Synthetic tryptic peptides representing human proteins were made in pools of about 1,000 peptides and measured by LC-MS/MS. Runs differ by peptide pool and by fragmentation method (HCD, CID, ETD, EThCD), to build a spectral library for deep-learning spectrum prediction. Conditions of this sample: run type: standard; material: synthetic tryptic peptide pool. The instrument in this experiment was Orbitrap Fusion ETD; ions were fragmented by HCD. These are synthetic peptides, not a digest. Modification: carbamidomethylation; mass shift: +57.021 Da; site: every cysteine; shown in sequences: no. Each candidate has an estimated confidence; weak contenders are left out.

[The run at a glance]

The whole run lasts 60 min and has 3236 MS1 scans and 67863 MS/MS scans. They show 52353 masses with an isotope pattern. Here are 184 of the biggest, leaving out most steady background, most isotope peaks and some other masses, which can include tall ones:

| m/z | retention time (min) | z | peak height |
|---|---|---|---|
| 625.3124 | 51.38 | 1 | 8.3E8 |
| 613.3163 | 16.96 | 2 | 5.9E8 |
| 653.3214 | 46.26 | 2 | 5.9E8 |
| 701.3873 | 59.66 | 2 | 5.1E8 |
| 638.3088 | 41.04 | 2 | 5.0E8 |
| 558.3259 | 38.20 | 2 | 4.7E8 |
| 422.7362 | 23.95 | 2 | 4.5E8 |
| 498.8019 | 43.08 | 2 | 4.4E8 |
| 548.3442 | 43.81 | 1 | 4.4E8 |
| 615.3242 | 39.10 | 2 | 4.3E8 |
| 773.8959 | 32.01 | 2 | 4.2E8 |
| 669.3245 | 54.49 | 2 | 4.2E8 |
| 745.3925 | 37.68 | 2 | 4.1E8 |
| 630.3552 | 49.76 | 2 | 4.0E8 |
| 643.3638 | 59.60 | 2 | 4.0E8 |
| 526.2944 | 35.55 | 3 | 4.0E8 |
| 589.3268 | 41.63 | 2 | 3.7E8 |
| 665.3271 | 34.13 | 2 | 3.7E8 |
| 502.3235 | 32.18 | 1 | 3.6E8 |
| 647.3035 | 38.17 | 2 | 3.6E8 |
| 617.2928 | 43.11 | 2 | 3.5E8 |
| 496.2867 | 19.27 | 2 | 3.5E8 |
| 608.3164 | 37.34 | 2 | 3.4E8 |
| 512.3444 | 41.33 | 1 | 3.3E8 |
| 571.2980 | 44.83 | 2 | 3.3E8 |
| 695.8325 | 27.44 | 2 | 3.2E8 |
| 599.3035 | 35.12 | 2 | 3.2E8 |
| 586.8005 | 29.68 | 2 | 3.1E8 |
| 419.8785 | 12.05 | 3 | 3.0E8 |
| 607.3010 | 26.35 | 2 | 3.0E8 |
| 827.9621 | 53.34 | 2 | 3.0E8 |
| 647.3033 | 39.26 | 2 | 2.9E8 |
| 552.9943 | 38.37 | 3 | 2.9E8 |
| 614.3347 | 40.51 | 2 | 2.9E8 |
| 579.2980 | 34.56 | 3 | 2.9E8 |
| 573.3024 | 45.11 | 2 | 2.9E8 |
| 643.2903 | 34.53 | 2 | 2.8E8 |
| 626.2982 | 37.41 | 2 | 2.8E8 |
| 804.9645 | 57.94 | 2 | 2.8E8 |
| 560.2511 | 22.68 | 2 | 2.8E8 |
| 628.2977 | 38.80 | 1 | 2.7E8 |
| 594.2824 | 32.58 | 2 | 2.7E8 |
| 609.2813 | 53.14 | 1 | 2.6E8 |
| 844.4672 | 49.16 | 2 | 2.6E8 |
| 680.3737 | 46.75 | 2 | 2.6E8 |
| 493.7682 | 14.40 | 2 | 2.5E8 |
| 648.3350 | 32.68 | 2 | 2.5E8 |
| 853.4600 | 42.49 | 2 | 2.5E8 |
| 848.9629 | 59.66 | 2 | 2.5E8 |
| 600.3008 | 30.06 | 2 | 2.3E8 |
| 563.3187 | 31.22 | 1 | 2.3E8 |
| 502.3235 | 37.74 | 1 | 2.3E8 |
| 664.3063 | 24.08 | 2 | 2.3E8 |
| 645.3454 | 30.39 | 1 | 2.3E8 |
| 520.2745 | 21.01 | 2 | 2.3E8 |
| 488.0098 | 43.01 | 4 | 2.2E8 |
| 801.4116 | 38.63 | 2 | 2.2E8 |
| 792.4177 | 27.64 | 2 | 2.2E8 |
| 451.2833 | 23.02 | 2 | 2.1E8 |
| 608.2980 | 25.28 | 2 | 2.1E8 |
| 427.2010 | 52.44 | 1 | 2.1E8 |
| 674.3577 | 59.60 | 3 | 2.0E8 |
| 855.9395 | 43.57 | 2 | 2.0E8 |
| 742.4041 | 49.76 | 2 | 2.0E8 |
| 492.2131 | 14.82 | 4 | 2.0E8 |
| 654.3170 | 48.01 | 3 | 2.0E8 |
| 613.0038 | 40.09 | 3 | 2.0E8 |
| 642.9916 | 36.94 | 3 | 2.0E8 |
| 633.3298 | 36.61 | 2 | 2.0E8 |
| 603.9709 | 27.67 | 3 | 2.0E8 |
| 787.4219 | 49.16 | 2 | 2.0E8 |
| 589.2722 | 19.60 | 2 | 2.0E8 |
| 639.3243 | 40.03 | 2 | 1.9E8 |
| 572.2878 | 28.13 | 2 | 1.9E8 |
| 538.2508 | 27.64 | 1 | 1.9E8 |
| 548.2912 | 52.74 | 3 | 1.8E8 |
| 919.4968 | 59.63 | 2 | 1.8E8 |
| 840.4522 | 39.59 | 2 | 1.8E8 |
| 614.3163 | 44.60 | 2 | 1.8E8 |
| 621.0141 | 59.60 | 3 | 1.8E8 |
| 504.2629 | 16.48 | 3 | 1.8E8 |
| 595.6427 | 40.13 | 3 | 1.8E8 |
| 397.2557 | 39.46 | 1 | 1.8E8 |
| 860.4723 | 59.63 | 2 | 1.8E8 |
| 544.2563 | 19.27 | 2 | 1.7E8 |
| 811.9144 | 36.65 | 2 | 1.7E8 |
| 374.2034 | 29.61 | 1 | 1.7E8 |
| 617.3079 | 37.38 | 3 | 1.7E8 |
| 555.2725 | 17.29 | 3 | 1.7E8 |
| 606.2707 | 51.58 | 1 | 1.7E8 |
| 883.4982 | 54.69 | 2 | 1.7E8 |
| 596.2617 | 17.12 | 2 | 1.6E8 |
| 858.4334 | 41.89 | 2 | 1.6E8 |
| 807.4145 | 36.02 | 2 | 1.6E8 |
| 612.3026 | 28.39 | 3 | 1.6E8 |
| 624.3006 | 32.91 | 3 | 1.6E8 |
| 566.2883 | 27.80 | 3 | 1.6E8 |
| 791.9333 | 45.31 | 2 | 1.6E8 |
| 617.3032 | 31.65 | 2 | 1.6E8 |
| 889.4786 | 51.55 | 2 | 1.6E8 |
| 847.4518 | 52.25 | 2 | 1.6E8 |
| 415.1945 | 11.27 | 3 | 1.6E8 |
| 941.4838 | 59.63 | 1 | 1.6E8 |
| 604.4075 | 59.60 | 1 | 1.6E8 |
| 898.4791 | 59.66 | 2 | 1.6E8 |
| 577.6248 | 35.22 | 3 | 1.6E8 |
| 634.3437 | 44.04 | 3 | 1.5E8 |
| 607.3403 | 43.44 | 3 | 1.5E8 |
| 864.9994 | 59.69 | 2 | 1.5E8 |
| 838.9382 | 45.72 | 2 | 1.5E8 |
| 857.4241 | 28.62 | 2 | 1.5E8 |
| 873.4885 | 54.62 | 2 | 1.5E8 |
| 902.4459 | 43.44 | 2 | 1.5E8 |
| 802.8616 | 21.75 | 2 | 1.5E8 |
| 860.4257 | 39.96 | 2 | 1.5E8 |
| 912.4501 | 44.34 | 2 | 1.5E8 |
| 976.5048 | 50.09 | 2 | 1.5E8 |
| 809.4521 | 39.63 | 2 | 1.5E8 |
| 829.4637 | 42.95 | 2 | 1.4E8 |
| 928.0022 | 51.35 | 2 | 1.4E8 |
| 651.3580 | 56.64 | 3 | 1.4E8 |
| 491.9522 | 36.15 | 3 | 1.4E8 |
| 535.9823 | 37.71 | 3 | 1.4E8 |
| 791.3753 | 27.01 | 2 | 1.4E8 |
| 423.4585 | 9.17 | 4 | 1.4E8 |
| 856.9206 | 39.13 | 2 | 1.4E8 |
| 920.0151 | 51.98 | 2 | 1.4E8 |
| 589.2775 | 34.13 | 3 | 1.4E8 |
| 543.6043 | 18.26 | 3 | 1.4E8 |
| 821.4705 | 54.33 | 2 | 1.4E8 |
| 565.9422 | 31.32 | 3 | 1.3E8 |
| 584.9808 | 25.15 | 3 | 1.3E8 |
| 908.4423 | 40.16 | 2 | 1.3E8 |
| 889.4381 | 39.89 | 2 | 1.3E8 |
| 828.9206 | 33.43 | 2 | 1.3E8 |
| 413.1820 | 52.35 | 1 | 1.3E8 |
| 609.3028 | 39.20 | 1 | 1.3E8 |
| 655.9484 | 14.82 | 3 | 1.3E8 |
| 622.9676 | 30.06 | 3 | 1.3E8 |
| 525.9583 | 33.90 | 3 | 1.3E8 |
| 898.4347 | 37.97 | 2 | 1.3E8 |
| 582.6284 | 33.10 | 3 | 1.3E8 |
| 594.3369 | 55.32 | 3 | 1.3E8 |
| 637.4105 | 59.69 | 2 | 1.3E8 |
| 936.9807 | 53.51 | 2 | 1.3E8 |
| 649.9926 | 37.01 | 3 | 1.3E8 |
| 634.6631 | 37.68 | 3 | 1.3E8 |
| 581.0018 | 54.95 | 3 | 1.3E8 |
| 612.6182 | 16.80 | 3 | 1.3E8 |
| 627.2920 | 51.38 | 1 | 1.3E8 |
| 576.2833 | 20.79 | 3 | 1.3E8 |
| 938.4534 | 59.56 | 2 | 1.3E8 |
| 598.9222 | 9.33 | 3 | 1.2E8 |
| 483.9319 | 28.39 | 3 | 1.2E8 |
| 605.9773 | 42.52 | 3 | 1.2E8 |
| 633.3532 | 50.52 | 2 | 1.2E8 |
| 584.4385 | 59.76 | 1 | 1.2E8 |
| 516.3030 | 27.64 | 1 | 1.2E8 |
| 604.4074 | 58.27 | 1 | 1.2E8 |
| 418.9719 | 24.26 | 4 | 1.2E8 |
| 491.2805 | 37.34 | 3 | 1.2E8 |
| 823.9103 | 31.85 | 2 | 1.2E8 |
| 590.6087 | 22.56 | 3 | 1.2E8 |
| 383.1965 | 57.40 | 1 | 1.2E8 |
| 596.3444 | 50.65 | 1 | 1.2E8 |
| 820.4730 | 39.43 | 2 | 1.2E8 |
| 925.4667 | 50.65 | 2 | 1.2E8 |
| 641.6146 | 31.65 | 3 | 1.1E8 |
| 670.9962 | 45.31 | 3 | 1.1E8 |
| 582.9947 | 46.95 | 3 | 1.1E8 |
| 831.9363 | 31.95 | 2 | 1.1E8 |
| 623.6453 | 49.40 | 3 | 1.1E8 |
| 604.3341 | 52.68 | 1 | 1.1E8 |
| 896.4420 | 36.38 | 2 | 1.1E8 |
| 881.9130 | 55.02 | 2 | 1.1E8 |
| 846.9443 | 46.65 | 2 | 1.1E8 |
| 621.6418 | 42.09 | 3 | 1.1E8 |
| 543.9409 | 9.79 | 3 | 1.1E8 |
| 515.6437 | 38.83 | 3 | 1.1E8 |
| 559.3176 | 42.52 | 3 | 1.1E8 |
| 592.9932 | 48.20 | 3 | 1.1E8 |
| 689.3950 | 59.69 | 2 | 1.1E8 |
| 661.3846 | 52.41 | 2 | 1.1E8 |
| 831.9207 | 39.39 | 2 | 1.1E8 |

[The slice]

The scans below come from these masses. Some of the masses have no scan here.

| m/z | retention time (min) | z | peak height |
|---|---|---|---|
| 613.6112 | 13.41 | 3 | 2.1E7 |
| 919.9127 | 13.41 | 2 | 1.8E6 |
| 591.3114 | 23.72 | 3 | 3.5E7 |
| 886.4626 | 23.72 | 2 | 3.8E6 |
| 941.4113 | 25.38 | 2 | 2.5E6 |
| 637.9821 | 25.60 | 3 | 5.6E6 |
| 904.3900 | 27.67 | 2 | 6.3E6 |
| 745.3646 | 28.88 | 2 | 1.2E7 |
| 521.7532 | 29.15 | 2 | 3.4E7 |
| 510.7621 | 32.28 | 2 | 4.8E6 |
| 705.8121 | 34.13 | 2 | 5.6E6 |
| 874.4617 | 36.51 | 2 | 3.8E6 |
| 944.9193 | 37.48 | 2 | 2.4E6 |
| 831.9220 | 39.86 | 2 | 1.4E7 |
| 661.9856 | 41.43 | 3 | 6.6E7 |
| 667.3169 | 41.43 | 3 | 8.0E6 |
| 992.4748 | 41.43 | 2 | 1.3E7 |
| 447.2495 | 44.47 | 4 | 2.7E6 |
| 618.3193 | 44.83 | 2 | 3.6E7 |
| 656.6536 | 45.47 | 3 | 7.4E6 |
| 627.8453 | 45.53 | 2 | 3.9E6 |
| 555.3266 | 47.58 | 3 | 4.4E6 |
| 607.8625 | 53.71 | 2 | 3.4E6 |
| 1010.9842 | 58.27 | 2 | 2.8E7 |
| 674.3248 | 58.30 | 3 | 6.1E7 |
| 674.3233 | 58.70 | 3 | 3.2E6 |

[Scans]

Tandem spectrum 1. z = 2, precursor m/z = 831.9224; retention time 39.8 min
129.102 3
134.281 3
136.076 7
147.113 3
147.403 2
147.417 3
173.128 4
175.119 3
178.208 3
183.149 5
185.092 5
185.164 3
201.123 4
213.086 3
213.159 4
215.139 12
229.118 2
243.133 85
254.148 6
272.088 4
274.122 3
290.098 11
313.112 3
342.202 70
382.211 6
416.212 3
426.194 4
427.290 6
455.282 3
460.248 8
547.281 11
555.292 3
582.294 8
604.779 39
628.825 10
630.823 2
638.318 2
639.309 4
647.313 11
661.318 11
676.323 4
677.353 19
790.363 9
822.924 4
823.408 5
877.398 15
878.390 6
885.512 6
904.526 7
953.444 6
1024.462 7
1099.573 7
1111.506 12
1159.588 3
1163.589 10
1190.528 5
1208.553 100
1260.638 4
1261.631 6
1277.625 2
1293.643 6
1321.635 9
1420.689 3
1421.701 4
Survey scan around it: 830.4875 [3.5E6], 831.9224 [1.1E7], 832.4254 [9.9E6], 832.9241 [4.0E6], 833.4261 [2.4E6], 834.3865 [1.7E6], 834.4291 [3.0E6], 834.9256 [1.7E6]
Explained peaks:
175.119	y1+
185.092	internal PS
185.164	internal VL-CO
201.123	internal EV-CO
213.159	internal VL
215.139	a2+
229.118	internal EV
243.133	b2+
342.202	b3+
427.290	a4+
455.282	b4+
460.248	y4+
547.281	y5+
604.779	y11++
661.318	y12++
676.323	y6+
790.363	y7+
822.924	prec-H2O++
823.408	prec-NH3++
877.398	y8+
878.390	y8+ M+1
1024.462	y9+
1111.506	y10+
1190.528	y11-H2O+
1208.553	y11+
1321.635	y12+
1420.689	y13+
1421.701	y13+ M+1
First choice: LEVLPSFSNESPTSR (very strong)

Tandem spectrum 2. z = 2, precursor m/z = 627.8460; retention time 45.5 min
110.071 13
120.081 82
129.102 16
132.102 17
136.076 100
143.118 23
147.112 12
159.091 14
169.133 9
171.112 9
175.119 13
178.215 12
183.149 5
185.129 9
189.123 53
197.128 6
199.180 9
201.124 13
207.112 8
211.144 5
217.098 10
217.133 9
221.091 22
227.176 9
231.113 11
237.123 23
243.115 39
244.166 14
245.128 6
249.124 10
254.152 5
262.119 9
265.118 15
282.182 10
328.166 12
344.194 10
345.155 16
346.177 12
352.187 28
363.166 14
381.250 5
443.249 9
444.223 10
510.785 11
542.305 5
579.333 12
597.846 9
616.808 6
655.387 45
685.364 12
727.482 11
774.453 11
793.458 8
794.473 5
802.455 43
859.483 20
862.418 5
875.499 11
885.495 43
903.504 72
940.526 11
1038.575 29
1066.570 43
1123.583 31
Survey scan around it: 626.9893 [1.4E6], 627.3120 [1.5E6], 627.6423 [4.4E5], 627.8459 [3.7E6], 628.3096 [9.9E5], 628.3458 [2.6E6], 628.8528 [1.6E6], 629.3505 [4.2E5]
Explained peaks:
120.081	Imm-F
132.102	y1+
136.076	Imm-Y
171.112	y2-H2O+
189.123	y2+
199.180	internal LI-CO
221.091	internal YG
227.176	internal LI
231.113	internal FT-H2O
237.123	internal TY-CO
249.124	internal FT
265.118	internal TY
352.187	y3+
443.249	b8-H2O++
542.305	b5+
655.387	b6+
774.453	a7+
802.455	b7+
875.499	a8+
885.495	b8-H2O+
903.504	b8+
1038.575	a9+
1066.570	b9+
1123.583	b10+
First choice: GQSRLIFTYGL (very strong)

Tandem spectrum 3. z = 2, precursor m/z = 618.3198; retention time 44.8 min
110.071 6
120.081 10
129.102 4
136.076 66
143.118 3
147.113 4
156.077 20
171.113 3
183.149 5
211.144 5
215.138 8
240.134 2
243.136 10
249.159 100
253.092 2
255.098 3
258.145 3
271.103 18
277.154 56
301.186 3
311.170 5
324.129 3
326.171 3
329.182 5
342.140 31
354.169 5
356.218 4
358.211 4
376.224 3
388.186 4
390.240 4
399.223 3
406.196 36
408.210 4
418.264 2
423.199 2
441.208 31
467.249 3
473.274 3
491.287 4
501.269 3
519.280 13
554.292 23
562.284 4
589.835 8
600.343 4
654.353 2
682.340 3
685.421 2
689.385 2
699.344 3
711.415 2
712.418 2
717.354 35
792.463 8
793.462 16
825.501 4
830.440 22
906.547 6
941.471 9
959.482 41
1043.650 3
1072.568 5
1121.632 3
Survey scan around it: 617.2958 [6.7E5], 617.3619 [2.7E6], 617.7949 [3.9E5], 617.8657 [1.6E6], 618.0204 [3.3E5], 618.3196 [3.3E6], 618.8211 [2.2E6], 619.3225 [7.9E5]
Explained peaks:
110.071	Imm-H
136.076	Imm-Y
143.118	internal VA-CO
156.077	y1+
171.113	internal VA
215.138	internal LE-CO
243.136	internal LE
249.159	a2+
253.092	y2-H2O+
271.103	y2+
277.154	b2+
324.129	y3-H2O+
342.140	y3+
356.218	internal LEL
376.224	internal YIV
388.186	b3-H2O+
390.240	internal LYI
399.223	internal IVAD
406.196	b3+
423.199	y4-H2O+
441.208	y4+
491.287	a4+
501.269	b4-H2O+
519.280	b4+
554.292	y5+
654.353	a5+
682.340	b5+
699.344	y6-H2O+
717.354	y6+
830.440	y7+
941.471	y8-H2O+
959.482	y8+
1072.568	y9+
First choice: YLELYIVADH (very strong)

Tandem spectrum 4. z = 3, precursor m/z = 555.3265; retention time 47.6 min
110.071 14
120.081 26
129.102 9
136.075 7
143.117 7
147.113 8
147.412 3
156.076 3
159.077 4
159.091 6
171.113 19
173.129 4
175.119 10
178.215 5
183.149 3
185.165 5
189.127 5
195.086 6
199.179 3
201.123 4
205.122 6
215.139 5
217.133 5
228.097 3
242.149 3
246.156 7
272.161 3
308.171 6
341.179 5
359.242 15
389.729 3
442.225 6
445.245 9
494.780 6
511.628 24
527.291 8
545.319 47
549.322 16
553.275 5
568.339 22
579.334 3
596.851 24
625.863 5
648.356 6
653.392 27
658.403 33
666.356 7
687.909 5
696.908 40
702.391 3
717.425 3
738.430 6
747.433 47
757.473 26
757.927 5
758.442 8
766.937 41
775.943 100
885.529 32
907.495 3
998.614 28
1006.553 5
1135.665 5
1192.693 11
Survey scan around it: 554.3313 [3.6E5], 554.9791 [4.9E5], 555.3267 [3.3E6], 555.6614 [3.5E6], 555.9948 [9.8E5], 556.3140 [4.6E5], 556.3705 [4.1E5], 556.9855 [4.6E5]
Explained peaks:
110.071	Imm-H
143.117	a2+
159.077	internal GT
159.091	Imm-W
171.113	b2+
173.129	internal SL-CO
175.119	y1+
195.086	internal GH
201.123	internal SL
242.149	internal LQ
246.156	y2+
272.161	b3+
308.171	internal LGH
341.179	b4-H2O+
359.242	y3+
445.245	b9-H2O++
494.780	b10-H2O++
527.291	internal QVLW
545.319	y4+
549.322	prec-H2O+++
568.339	y9++
596.851	y10++
658.403	y5+
666.356	b7+
687.909	y12-H2O++
696.908	y12++
738.430	y13-H2O++
747.433	y13++
757.473	y6+
766.937	y14-H2O++
775.943	y14++
885.529	y7+
907.495	b9+
998.614	y8+
1135.665	y9+
1192.693	y10+
First choice: LGTSLGHLQVLWLAR (very strong)

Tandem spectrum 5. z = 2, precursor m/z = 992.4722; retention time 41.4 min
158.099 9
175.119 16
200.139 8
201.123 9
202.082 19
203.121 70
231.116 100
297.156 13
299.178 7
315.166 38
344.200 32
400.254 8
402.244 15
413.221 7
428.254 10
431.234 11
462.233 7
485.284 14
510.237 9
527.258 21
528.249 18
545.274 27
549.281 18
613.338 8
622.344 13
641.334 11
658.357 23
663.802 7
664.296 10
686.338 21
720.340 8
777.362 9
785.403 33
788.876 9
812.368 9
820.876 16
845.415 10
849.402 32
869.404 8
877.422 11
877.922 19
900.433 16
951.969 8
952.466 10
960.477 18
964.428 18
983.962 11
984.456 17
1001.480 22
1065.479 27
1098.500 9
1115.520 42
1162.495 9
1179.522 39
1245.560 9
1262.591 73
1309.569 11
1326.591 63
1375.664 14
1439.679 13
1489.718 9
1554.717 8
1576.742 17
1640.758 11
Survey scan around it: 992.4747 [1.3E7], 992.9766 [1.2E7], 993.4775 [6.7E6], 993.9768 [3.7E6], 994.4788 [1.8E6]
Explained peaks:
175.119	y1+
201.123	internal IS
202.082	internal SN
203.121	a2+
231.116	b2+
297.156	internal ISN-H2O
315.166	internal ISN
344.200	b3+
402.244	y3+
413.221	b4-H2O+
428.254	internal ISNI
431.234	b4+
462.233	internal SNIF
485.284	y4-CH4SO+
527.258	b5-H2O+
528.249	b5-NH3+
545.274	b5+
549.281	y4+
622.344	y5-CH4SO+
641.334	b6-NH3+
658.357	b6+
663.802	y10++
664.296	y10++ M+1
686.338	y5+
720.340	y11++
777.362	y12++
785.403	y6-CH4SO+
788.876	y13-CH4SO++
812.368	y13-NH3++
820.876	y13++
845.415	y14-CH4SO++
849.402	y6+
877.422	y14++
877.922	y14++ M+1
900.433	y7-CH4SO+
960.477	prec-CH4SO++
964.428	y7+
983.962	prec-NH3++
984.456	prec-NH3++ M+1
1001.480	y8-CH4SO+
1065.479	y8+
1115.520	y9-CH4SO+
1162.495	y9-NH3+
1179.522	y9+
1262.591	y10-CH4SO+
1309.569	y10-NH3+
1326.591	y10+
1375.664	y11-CH4SO+
1439.679	y11+
1489.718	y12-CH4SO+
1576.742	y13-CH4SO+
1640.758	y13+
First choice: MVISNIFNTDYHM(+15.99)NLR (very strong)

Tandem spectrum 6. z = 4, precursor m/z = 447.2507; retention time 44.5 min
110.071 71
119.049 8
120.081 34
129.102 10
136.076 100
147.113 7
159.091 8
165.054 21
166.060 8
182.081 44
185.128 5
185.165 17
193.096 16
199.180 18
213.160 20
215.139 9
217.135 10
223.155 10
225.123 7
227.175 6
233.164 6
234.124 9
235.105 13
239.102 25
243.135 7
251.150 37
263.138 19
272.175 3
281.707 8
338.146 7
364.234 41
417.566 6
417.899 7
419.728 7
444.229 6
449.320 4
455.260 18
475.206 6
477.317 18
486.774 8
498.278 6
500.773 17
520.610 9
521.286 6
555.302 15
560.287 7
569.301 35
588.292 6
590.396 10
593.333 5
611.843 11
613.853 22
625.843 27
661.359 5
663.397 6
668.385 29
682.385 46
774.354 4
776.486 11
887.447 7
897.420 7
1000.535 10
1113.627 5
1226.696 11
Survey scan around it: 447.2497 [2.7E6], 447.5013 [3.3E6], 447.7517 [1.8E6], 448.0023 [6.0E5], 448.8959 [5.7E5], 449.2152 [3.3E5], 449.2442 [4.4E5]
Explained peaks:
110.071	Imm-H
136.076	Imm-Y
159.091	Imm-W
182.081	y1+
185.128	internal LA
199.180	a2+
223.155	internal LH-CO
227.175	b2+
239.102	y2+
251.150	internal LH
338.146	internal HAE
364.234	b3+
449.320	a4+
455.260	b11+++
475.206	internal HAEH
477.317	b4+
520.610	y13+++
560.287	y5+
590.396	b5+
613.853	b10++
682.385	b11++
776.486	b6+
897.420	y8+
1226.696	b10+
First choice: LLHLIWIHAEHLAGY (very strong)

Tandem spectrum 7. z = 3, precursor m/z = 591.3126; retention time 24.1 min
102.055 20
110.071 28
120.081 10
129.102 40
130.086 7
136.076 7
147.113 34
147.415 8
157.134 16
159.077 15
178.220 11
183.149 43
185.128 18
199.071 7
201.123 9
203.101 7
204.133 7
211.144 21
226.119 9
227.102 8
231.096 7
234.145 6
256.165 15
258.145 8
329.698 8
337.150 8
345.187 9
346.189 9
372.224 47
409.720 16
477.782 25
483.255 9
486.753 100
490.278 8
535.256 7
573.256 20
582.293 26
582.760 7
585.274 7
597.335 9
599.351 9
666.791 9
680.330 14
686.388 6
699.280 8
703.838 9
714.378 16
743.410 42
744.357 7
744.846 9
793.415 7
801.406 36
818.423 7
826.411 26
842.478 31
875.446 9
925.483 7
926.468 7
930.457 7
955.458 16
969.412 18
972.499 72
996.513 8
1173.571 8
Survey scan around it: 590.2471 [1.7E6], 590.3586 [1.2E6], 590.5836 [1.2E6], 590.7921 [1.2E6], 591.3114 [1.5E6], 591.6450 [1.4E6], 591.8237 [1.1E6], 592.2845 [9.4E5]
Explained peaks:
102.055	Imm-E
129.102	y1-H2O+
130.086	y1-NH3+
147.113	y1+
203.101	a2+
231.096	b2+
258.145	y2-NH3+
372.224	y3+
483.255	y4-NH3+
535.256	y10-NH3++
599.351	y5+
686.388	b6+
714.378	y6+
743.410	b7+
801.406	y7+
842.478	b8+
930.457	y8+
1173.571	b11+
First choice: TEVRSLGVESDVQPQK (very strong)

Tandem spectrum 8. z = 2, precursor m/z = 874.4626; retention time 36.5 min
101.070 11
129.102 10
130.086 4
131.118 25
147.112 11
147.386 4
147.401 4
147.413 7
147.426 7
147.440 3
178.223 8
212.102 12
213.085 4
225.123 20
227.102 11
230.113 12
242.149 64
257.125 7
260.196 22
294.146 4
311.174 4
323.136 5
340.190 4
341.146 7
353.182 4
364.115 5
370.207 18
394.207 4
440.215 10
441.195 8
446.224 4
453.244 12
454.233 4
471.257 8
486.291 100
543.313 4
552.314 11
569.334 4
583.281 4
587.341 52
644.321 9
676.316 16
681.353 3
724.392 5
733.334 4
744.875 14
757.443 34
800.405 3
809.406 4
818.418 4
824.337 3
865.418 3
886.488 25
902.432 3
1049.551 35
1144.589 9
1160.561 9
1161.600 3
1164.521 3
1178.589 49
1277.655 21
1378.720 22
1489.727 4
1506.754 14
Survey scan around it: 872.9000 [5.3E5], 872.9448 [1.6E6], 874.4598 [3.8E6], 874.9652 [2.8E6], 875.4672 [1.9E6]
Explained peaks:
101.070	Imm-Q
129.102	y1-H2O+
130.086	y1-NH3+
147.112	y1+
212.102	internal QT-H2O
225.123	b2-NH3+
227.102	internal PE
230.113	internal QT
242.149	b2+
257.125	internal QQ
260.196	y2+
340.190	internal PEL
353.182	b3-NH3+
370.207	b3+
453.244	b4-H2O+
454.233	b4-NH3+
471.257	b4+
486.291	y4+
552.314	b5-H2O+
569.334	y5-H2O+
587.341	y5+
681.353	b6-H2O+
744.875	y13-H2O++
757.443	y7+
809.406	y14-NH3++
886.488	y8+
1049.551	y9+
1160.561	y10-H2O+
1178.589	y10+
1277.655	y11+
1378.720	y12+
1489.727	y13-NH3+
1506.754	y13+
First choice: LQQTVEYEGITPELK (very strong)

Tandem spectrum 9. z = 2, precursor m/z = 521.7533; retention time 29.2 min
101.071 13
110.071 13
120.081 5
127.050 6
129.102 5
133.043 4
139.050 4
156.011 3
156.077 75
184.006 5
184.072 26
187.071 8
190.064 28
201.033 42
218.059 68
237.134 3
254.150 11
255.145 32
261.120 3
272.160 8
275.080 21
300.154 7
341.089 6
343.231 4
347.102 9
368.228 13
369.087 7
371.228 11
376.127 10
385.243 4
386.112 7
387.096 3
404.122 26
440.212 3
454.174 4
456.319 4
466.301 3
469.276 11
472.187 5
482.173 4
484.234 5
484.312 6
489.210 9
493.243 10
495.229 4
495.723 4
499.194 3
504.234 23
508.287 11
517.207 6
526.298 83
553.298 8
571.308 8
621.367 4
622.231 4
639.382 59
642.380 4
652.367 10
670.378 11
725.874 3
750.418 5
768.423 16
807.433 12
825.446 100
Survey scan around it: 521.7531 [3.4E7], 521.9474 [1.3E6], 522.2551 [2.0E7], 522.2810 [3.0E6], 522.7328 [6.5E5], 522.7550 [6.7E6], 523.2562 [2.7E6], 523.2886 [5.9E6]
Explained peaks:
110.071	Imm-H
133.043	Imm-C(cam)
156.077	y1+
187.071	internal GE
190.064	a2+
218.059	b2+
237.134	y2-H2O+
254.150	internal IGT-H2O
255.145	y2+
272.160	internal IGT
275.080	b3+
300.154	internal GEI
347.102	internal CGE
368.228	y3+
371.228	internal GTLV
376.127	a4+
385.243	internal IGTL
386.112	b4-H2O+
404.122	b4+
469.276	y4+
484.234	y9-H2O++
489.210	a5+
493.243	y9++
499.194	b5-H2O+
508.287	y5-H2O+
517.207	b5+
526.298	y5+
621.367	y6-H2O+
639.382	y6+
750.418	y7-H2O+
768.423	y7+
807.433	y8-H2O+
825.446	y8+
First choice: GCGEIGTLVH (very strong)

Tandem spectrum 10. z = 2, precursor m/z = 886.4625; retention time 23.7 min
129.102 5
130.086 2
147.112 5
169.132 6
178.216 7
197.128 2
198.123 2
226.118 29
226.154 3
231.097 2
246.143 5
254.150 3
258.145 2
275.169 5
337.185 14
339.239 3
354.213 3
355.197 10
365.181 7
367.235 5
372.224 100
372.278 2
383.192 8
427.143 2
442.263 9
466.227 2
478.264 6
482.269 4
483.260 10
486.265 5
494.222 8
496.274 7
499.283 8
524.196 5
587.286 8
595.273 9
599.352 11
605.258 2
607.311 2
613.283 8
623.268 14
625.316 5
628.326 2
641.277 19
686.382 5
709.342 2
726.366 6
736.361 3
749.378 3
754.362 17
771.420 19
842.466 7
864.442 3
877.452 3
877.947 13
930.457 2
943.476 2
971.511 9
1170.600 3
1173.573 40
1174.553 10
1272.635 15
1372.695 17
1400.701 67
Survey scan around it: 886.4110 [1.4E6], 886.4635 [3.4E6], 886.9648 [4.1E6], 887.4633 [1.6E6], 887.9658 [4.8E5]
Same neutral mass as scan 7, in a different charge state and at about the same time. Recurring here: scan 7's b2+, b6+, b8+, b11+, y1+, y3+, y5+ and y8+.
Explained peaks:
129.102	y1-H2O+
130.086	y1-NH3+
147.112	y1+
198.123	internal QP-CO
226.118	internal QP
231.097	b2+
258.145	y2-NH3+
275.169	y2+
354.213	y3-H2O+
355.197	y3-NH3+
372.224	y3+
482.269	y4-H2O+
483.260	y4-NH3+
486.265	b4+
587.286	b11++
599.352	y5+
686.382	b6+
726.366	b7-NH3+
749.378	b14++
771.420	y14++
842.466	b8+
877.452	prec-H2O++
877.947	prec-NH3++
930.457	y8+
971.511	b9+
1173.573	b11+
1272.635	b12+
1372.695	a13+
1400.701	b13+
First choice: TEVRSLGVESDVQPQK (very strong)

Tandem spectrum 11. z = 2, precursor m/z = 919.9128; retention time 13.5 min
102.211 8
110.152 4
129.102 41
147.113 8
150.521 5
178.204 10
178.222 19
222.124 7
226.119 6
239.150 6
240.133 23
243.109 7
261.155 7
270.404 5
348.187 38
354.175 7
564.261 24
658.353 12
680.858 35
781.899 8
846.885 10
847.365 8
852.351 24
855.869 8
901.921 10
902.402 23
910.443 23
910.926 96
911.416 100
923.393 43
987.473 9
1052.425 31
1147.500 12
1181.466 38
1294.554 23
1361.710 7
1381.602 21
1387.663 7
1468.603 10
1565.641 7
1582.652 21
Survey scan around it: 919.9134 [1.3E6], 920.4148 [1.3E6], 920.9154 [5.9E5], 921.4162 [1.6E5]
Explained peaks:
129.102	y1-H2O+
147.113	y1+
239.150	b2-H2O+
240.133	b2-NH3+
243.109	internal QN
261.155	y2+
348.187	y3+
354.175	b3-NH3+
564.261	y5+
658.353	b6+
847.365	y15-NH3++
852.351	y7+
855.869	y15++
910.926	prec-H2O++
911.416	prec-NH3++
923.393	y8+
987.473	b9+
1052.425	y9+
1147.500	b10+
1181.466	y10+
1294.554	y11+
1381.602	y12+
1468.603	y13+
1565.641	y14-NH3+
1582.652	y14+
First choice: KQNSSIEEACQSESNK (very strong)

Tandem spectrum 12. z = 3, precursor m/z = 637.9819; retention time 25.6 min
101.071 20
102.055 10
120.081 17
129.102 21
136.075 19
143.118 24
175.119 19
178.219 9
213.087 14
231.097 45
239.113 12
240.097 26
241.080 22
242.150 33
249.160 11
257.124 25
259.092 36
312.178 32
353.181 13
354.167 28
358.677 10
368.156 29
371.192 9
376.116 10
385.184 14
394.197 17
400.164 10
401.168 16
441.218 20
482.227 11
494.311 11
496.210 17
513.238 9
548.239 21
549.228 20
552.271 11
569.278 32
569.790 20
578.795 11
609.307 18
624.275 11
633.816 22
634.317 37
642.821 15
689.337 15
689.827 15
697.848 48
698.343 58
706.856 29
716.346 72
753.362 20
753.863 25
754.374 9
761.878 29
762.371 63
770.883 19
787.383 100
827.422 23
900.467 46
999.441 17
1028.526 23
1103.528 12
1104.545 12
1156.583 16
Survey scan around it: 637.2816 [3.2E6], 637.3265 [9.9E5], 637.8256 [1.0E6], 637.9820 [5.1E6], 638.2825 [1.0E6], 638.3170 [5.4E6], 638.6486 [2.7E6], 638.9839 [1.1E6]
Explained peaks:
101.071	Imm-Q
102.055	a1+
120.081	Imm-F
175.119	y1+
231.097	a2+
241.080	b2-H2O+
242.150	internal LQ
257.124	internal QQ
259.092	b2+
312.178	y2+
353.181	internal ELQ-H2O
354.167	b3-H2O+
358.677	y5++
371.192	internal ELQ
385.184	internal QQQ
394.197	y6++
441.218	y3+
482.227	b4-H2O+
513.238	internal QQQQ
569.278	y4+
569.790	y9-H2O++
578.795	y9++
633.816	y10-H2O++
634.317	y10-NH3++
642.821	y10++
697.848	y11-H2O++
698.343	y11-H2O++ M+1
706.856	y11++
716.346	y5+
761.878	y12-H2O++
762.371	y12-NH3++
770.883	y12++
787.383	y6+
827.422	y13++
900.467	y7+
1028.526	y8+
1156.583	y9+
First choice: EELQQQQQLAFQEHR (very strong)

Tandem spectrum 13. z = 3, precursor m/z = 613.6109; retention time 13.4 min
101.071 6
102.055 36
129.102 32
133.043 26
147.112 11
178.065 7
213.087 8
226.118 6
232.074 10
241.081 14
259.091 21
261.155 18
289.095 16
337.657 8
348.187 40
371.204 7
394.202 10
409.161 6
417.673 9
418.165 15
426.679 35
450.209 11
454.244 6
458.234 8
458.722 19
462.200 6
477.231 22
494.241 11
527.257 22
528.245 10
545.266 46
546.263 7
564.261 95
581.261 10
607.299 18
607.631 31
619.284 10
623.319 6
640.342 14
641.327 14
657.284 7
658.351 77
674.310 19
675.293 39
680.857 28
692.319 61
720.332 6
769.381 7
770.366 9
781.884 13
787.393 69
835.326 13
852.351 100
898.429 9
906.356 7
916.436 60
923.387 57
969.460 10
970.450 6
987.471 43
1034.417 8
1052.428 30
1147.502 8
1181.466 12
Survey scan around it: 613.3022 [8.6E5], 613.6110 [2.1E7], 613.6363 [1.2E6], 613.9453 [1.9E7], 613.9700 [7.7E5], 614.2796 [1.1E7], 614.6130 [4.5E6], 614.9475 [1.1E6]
Same neutral mass as scan 11, in a different charge state and at about the same time. Shared peaks include that scan's y1+, y2+, y3+, y5+, y7+, y8+, y9+ and y10+.
Explained peaks:
101.071	Imm-Q
102.055	Imm-E
129.102	y1-H2O+
133.043	Imm-C(cam)
147.112	y1+
232.074	internal AC
241.081	internal EE-H2O
259.091	internal EE
261.155	y2+
289.095	internal CQ
337.657	y6-H2O++
348.187	y3+
371.204	b3+
394.202	b7++
417.673	y7-H2O++
418.165	y7-NH3++
426.679	y7++
450.209	b8-NH3++
458.234	b4+
458.722	b8++
462.200	y8++
477.231	y4+
494.241	b9++
527.257	b5-H2O+
528.245	b5-NH3+
545.266	b5+
546.263	b5+ M+1
564.261	y5+
640.342	b6-H2O+
641.327	b6-NH3+
658.351	b6+
674.310	y6-H2O+
675.293	y6-NH3+
692.319	y6+
769.381	b7-H2O+
770.366	b7-NH3+
787.393	b7+
835.326	y7-NH3+
852.351	y7+
898.429	b8-H2O+
906.356	y8-NH3+
916.436	b8+
923.387	y8+
969.460	b9-H2O+
970.450	b9-NH3+
987.471	b9+
1034.417	y9-H2O+
1052.428	y9+
1147.502	b10+
1181.466	y10+
First choice: KQNSSIEEACQSESNK (very strong)

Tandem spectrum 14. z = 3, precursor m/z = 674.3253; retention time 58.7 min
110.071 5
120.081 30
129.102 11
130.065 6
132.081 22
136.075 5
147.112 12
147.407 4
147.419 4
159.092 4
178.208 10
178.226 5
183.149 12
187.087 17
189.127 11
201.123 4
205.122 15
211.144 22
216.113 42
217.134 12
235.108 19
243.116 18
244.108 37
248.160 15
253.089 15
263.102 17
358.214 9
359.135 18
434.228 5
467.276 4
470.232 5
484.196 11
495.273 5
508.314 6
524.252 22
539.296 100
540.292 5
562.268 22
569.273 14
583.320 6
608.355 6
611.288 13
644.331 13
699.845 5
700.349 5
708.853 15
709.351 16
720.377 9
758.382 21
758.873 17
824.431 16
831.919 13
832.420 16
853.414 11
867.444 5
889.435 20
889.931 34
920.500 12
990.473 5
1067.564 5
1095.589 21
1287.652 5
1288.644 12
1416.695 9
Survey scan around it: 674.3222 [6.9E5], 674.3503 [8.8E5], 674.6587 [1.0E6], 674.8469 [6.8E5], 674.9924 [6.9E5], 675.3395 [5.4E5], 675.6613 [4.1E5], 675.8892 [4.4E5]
Explained peaks:
110.071	Imm-H
120.081	Imm-F
129.102	y1-H2O+
136.075	Imm-Y
147.112	y1+
159.092	Imm-W
216.113	a2+
244.108	b2+
248.160	y2+
359.135	b3+
508.314	y4+
644.331	y10++
699.845	y11-H2O++
700.349	y11-H2O++ M+1
708.853	y11++
709.351	y11++ M+1
758.382	y12++
758.873	y12++ M+1
831.919	y13++
832.420	y13++ M+1
889.435	y14++
889.931	y14++ M+1
920.500	y7+
1067.564	y8+
1287.652	y10+
1416.695	y11+
First choice: GWDFVEGYFHQFFLTK (very strong)

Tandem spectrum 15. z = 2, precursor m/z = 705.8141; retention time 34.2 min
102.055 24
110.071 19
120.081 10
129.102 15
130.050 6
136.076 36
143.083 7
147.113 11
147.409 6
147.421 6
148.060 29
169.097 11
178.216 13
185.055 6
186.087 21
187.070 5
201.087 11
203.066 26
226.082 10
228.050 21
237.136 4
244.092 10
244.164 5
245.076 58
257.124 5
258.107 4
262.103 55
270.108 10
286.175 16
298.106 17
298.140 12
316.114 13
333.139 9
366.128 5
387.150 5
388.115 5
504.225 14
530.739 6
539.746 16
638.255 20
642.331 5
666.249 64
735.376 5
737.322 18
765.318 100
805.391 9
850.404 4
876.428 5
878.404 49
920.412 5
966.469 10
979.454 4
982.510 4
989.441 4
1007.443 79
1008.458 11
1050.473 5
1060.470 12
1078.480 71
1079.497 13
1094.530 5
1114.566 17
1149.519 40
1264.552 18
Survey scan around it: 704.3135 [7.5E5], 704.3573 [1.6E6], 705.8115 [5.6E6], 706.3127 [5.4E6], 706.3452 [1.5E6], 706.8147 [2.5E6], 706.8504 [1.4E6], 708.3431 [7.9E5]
Explained peaks:
102.055	Imm-E
110.071	Imm-H
130.050	y1-H2O+
136.076	Imm-Y
143.083	internal AA
148.060	y1+
185.055	b2-H2O+
186.087	internal AN
201.087	internal EA
203.066	b2+
237.136	internal HV
244.092	y2-H2O+
245.076	y2-NH3+
257.124	internal AAN
262.103	y2+
316.114	y3-NH3+
333.139	y3+
366.128	b3+
387.150	y4-NH3+
504.225	b8++
530.739	b9-H2O++
539.746	b9++
638.255	a5+
666.249	b5+
737.322	a6+
765.318	b6+
850.404	a7+
878.404	b7+
979.454	a8+
989.441	b8-H2O+
1007.443	b8+
1008.458	b8+ M+1
1050.473	a9+
1060.470	b9-H2O+
1078.480	b9+
1079.497	b9+ M+1
1149.519	b10+
First choice: SDYYHVLEAANE (very strong)

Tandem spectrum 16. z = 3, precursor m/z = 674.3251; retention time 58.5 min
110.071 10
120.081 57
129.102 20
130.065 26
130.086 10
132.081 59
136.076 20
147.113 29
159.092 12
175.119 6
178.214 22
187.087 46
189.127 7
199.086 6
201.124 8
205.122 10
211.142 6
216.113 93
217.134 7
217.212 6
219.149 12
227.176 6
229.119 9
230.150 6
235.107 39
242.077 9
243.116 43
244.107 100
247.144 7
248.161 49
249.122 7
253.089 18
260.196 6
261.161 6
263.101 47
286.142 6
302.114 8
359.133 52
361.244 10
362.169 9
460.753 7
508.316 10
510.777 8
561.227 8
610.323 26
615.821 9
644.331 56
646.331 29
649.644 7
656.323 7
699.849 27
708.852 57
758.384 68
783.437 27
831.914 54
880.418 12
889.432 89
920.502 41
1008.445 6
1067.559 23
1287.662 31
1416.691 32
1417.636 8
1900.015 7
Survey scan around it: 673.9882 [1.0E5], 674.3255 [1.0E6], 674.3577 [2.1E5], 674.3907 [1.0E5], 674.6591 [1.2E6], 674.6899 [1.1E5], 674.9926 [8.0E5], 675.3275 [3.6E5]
The same precursor as scan 14 and at about the same time. Recurring here: scan 14's y8+, y10+, y10++, y11+, y11++, y12++, y13++ and y14++.
Explained peaks:
110.071	Imm-H
120.081	Imm-F
129.102	y1-H2O+
130.086	y1-NH3+
136.076	Imm-Y
147.113	y1+
159.092	Imm-W
201.124	internal VE-CO
216.113	a2+
219.149	internal FV-CO
229.119	internal VE
230.150	y2-H2O+
235.107	internal DF-CO
244.107	b2+
247.144	internal FV
248.161	y2+
261.161	internal FL
263.101	internal DF
286.142	internal VEG
302.114	internal WD
359.133	b3+
361.244	y3+
362.169	internal DFV
460.753	y7++
508.316	y4+
615.821	y9++
644.331	y10++
699.849	y11-H2O++
708.852	y11++
758.384	y12++
783.437	y6+
831.914	y13++
880.418	y14-H2O++
889.432	y14++
920.502	y7+
1067.559	y8+
1287.662	y10+
1416.691	y11+
First choice: GWDFVEGYFHQFFLTK (very strong)

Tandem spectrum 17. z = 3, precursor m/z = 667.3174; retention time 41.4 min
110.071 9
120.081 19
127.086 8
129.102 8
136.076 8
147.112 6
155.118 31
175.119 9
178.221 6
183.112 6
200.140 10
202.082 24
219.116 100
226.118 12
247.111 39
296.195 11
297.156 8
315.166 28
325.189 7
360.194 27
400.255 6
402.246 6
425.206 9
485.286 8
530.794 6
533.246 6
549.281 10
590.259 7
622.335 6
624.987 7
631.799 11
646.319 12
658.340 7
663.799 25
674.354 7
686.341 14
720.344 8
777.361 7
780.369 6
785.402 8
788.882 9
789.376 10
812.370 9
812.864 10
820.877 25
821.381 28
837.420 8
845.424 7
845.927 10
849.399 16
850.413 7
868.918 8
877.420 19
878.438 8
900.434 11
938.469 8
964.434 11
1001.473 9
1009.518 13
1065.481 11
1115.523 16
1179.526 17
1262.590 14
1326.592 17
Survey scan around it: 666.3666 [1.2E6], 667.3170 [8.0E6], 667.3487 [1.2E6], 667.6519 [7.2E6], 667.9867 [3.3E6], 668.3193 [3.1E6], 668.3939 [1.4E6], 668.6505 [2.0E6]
Relative to scan 5, the neutral mass is about 16.00 Da heavier. The peaks in common include that scan's y8+, y9+, y10+, y10++, y11++, y12++, y13++ and y14++. Shifted by that mass: scan 5's b2+ to 247.111, b3+ to 360.194, b6+ to 674.354.
Explained peaks:
110.071	Imm-H
120.081	Imm-F
136.076	Imm-Y
175.119	y1+
183.112	b2-CH4SO+
202.082	internal SN
219.116	a2+
247.111	b2+
296.195	b3-CH4SO+
297.156	internal ISN-H2O
315.166	internal ISN
360.194	b3+
402.246	y3+
425.206	y6++
485.286	y4-CH4SO+
533.246	y8++
549.281	y4+
590.259	y9++
622.335	y5-CH4SO+
631.799	y10-CH4SO++
663.799	y10++
674.354	b6+
686.341	y5+
720.344	y11++
777.361	y12++
785.402	y6-CH4SO+
788.882	y13-CH4SO++
789.376	y13-CH4SO++ M+1
812.370	y13-NH3++
812.864	y13-NH3++ M+1
820.877	y13++
821.381	y13++ M+1
845.424	y14-CH4SO++
845.927	y14-CH4SO++ M+1
849.399	y6+
850.413	y6+ M+1
868.918	y14-NH3++
877.420	y14++
900.434	y7-CH4SO+
964.434	y7+
1001.473	y8-CH4SO+
1065.481	y8+
1115.523	y9-CH4SO+
1179.526	y9+
1262.590	y10-CH4SO+
1326.592	y10+
First choice: M(+15.99)VISNIFNTDYHM(+15.99)NLR (very strong)

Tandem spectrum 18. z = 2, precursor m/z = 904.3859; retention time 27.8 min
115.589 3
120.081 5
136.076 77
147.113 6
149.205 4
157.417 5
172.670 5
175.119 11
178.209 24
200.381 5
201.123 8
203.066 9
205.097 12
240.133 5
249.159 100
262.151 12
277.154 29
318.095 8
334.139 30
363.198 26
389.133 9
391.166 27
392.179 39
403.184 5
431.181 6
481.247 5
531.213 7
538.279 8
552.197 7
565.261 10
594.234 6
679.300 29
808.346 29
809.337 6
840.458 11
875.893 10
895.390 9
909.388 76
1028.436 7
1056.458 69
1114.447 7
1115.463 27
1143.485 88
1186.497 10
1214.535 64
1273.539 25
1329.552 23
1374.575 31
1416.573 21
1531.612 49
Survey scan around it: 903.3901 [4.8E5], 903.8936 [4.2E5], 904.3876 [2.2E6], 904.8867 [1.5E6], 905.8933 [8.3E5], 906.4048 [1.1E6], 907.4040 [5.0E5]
Explained peaks:
120.081	Imm-F
136.076	Imm-Y
175.119	y1+
203.066	internal DS
249.159	a2+
262.151	y2+
277.154	b2+
318.095	internal DSD
363.198	y3+
389.133	internal DSDA
392.179	b3+
431.181	internal LDSD
565.261	y5+
594.234	b5+
679.300	y6+
808.346	y7+
809.337	y7+ M+1
895.390	prec-H2O++
909.388	y8+
1056.458	y9+
1143.485	y10+
1214.535	y11+
1329.552	y12+
1416.573	y13+
1531.612	y14+
First choice: YLDSDASFTENSDTSR (very strong)

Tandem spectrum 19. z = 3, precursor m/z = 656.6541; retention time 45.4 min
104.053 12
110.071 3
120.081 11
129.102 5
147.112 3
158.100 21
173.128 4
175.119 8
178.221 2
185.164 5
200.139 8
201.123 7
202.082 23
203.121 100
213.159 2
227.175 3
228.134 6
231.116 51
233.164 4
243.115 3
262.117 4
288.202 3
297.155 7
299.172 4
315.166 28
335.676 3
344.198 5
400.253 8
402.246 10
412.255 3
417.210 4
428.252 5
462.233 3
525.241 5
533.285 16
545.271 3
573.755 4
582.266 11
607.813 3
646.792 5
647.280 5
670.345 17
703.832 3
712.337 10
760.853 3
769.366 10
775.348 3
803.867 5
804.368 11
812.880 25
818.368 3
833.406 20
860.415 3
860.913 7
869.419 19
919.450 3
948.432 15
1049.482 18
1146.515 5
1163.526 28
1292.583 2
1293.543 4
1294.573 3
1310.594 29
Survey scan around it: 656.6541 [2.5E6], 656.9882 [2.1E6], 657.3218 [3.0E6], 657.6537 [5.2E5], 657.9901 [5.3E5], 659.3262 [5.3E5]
Relative to scan 5, this peptide measures about 15.99 Da lighter. Shared peaks include that scan's b2+, b3+, b5+, y1+ and y3+. Shifted by that mass: scan 5's y4+ to 533.285, y5+ to 670.345, y6+ to 833.406, y7+ to 948.432, y8+ to 1049.482.
Explained peaks:
104.053	Imm-M
110.071	Imm-H
120.081	Imm-F
173.128	internal IS-CO
175.119	y1+
185.164	internal VI-CO
200.139	internal NI-CO
201.123	internal IS
202.082	internal SN
203.121	a2+
213.159	internal VI
228.134	internal NI
231.116	b2+
262.117	internal FN
288.202	y2+
297.155	internal ISN-H2O
315.166	internal ISN
335.676	y5++
344.198	b3+
402.246	y3+
417.210	y6++
428.252	internal ISNI
462.233	internal SNIF
525.241	y8++
533.285	y4+
545.271	b5+
573.755	y9-NH3++
582.266	y9++
646.792	y10-H2O++
647.280	y10-NH3++
670.345	y5+
703.832	y11-NH3++
712.337	y11++
760.853	y12-NH3++
769.366	y12++
775.348	b13-NH3++
803.867	y13-H2O++
804.368	y13-NH3++
812.880	y13++
833.406	y6+
860.415	y14-H2O++
860.913	y14-NH3++
869.419	y14++
948.432	y7+
1049.482	y8+
1163.526	y9+
1292.583	y10-H2O+
1310.594	y10+
First choice: MVISNIFNTDYHMNLR (very strong)

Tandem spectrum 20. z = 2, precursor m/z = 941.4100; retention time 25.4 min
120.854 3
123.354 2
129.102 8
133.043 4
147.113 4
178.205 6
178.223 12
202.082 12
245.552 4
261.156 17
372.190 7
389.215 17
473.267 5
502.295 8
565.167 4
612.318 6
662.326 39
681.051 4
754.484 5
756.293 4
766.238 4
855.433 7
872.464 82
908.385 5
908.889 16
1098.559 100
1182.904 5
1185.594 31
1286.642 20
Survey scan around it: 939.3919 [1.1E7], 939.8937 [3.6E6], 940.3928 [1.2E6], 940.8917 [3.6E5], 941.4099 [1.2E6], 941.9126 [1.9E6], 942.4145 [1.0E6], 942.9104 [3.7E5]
Explained peaks:
129.102	y1-H2O+
133.043	Imm-C(cam)
147.113	y1+
202.082	b2+
261.156	y2+
372.190	y3-NH3+
389.215	y3+
502.295	y4+
612.318	internal PICIQ
662.326	y5+
855.433	y7-NH3+
872.464	y7+
1098.559	y9+
1185.594	y10+
1286.642	y11+
First choice: NSSCM(+15.99)TSPEPICIQNK (very strong)

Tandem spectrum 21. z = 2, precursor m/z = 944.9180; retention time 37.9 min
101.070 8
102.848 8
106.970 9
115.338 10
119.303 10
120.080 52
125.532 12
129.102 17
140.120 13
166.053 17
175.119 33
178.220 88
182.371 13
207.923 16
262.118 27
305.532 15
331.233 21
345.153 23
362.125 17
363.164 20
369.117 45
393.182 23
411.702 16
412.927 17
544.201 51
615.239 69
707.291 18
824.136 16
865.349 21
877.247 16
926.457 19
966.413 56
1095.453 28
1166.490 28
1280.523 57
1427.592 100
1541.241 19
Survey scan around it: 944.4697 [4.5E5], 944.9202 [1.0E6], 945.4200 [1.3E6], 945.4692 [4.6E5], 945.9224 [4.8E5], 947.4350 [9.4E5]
Explained peaks:
120.080	Imm-F
175.119	y1+
262.118	b2+
345.153	b3-H2O+
363.164	b3+
707.291	y5+
865.349	y7+
966.413	y8+
1095.453	y9+
1166.490	y10+
1280.523	y11+
1427.592	y12+
First choice: FNTVFNAETGTWECGR (very strong)

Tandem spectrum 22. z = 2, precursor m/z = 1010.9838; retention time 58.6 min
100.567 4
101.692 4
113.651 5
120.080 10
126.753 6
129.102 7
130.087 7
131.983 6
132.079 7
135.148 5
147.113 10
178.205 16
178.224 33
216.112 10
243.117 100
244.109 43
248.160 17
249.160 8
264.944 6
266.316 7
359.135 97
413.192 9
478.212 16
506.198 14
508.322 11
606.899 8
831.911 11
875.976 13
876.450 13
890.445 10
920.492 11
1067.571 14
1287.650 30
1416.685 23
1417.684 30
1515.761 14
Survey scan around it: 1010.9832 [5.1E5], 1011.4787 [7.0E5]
The same neutral mass as scan 16, at another charge and at about the same time. Recurring here: scan 16's y1+, y2+, y4+, y7+, y8+, y10+, y11+ and y13++.
Explained peaks:
120.080	Imm-F
129.102	y1-H2O+
130.087	y1-NH3+
147.113	y1+
216.112	a2+
244.109	b2+
248.160	y2+
359.135	b3+
413.192	internal FHQ
478.212	a4+
506.198	b4+
508.322	y4+
831.911	y13++
920.492	y7+
1067.571	y8+
1287.650	y10+
1416.685	y11+
1417.684	y11+ M+1
1515.761	y12+
First choice: GWDFVEGYFHQFFLTK (very strong)

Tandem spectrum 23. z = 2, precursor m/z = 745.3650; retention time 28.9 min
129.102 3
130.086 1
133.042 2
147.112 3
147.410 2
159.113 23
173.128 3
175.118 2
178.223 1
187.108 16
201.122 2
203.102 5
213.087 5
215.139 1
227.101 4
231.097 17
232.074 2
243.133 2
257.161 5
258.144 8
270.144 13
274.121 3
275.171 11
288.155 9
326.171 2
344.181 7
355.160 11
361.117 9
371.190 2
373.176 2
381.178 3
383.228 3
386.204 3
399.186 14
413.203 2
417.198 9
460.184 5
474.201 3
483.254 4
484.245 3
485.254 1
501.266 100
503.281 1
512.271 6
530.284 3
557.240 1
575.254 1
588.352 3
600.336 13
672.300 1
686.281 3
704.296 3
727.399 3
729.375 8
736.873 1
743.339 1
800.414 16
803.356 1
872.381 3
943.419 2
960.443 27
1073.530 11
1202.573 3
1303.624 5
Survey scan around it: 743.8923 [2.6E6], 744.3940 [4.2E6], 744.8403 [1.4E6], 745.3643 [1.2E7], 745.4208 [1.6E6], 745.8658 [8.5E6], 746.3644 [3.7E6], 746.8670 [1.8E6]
Explained peaks:
129.102	y1-H2O+
130.086	y1-NH3+
133.042	Imm-C(cam)
147.112	y1+
159.113	a2+
173.128	internal VT-CO
187.108	b2+
201.122	internal VT
203.102	internal TE-CO
213.087	internal TE-H2O
215.139	internal EL-CO
227.101	internal PE
231.097	internal TE
232.074	internal CA
243.133	internal EL
257.161	y2-H2O+
258.144	y2-NH3+
270.144	b3-H2O+
274.121	internal LC
275.171	y2+
288.155	b3+
326.171	internal EVP
344.181	internal TEL
355.160	internal PEQ
361.117	internal CAE
386.204	y3-H2O+
399.186	b4-H2O+
417.198	b4+
460.184	internal CAEV
474.201	internal ELCA
483.254	y4-H2O+
484.245	y4-NH3+
485.254	y4-NH3+ M+1
501.266	y4+
512.271	b5-H2O+
530.284	b5+
600.336	y5+
672.300	b6-H2O+
729.375	y6+
743.339	b7-H2O+
800.414	y7+
872.381	b8-H2O+
943.419	y8-NH3+
960.443	y8+
1073.530	y9+
1202.573	y10+
1303.624	y11+
First choice: SVTELCAEVPEQK (very strong)

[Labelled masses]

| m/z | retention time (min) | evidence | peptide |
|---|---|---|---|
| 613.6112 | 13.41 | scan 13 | KQNSSIEEACQSESNK |
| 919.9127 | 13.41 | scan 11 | KQNSSIEEACQSESNK |
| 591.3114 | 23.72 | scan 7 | TEVRSLGVESDVQPQK |
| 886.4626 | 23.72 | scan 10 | TEVRSLGVESDVQPQK |
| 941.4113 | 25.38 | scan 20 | NSSCM(+15.99)TSPEPICIQNK |
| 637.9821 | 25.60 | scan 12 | EELQQQQQLAFQEHR |
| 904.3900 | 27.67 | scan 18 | YLDSDASFTENSDTSR |
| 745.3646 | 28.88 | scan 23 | SVTELCAEVPEQK |
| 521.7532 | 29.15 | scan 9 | GCGEIGTLVH |
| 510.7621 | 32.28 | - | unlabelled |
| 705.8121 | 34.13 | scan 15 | SDYYHVLEAANE |
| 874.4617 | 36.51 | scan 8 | LQQTVEYEGITPELK |
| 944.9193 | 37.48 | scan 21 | FNTVFNAETGTWECGR |
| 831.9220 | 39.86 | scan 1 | LEVLPSFSNESPTSR |
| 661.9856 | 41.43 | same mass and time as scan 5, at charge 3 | MVISNIFNTDYHM(+15.99)NLR |
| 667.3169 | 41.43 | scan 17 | M(+15.99)VISNIFNTDYHM(+15.99)NLR |
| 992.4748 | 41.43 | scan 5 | MVISNIFNTDYHM(+15.99)NLR |
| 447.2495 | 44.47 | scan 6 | LLHLIWIHAEHLAGY |
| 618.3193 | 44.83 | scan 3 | YLELYIVADH |
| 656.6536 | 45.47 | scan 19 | MVISNIFNTDYHMNLR |
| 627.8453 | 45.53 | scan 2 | GQSRLIFTYGL |
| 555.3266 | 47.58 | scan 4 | LGTSLGHLQVLWLAR |
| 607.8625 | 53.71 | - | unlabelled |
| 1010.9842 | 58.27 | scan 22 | GWDFVEGYFHQFFLTK |
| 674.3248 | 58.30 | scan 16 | GWDFVEGYFHQFFLTK |
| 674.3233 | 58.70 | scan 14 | GWDFVEGYFHQFFLTK |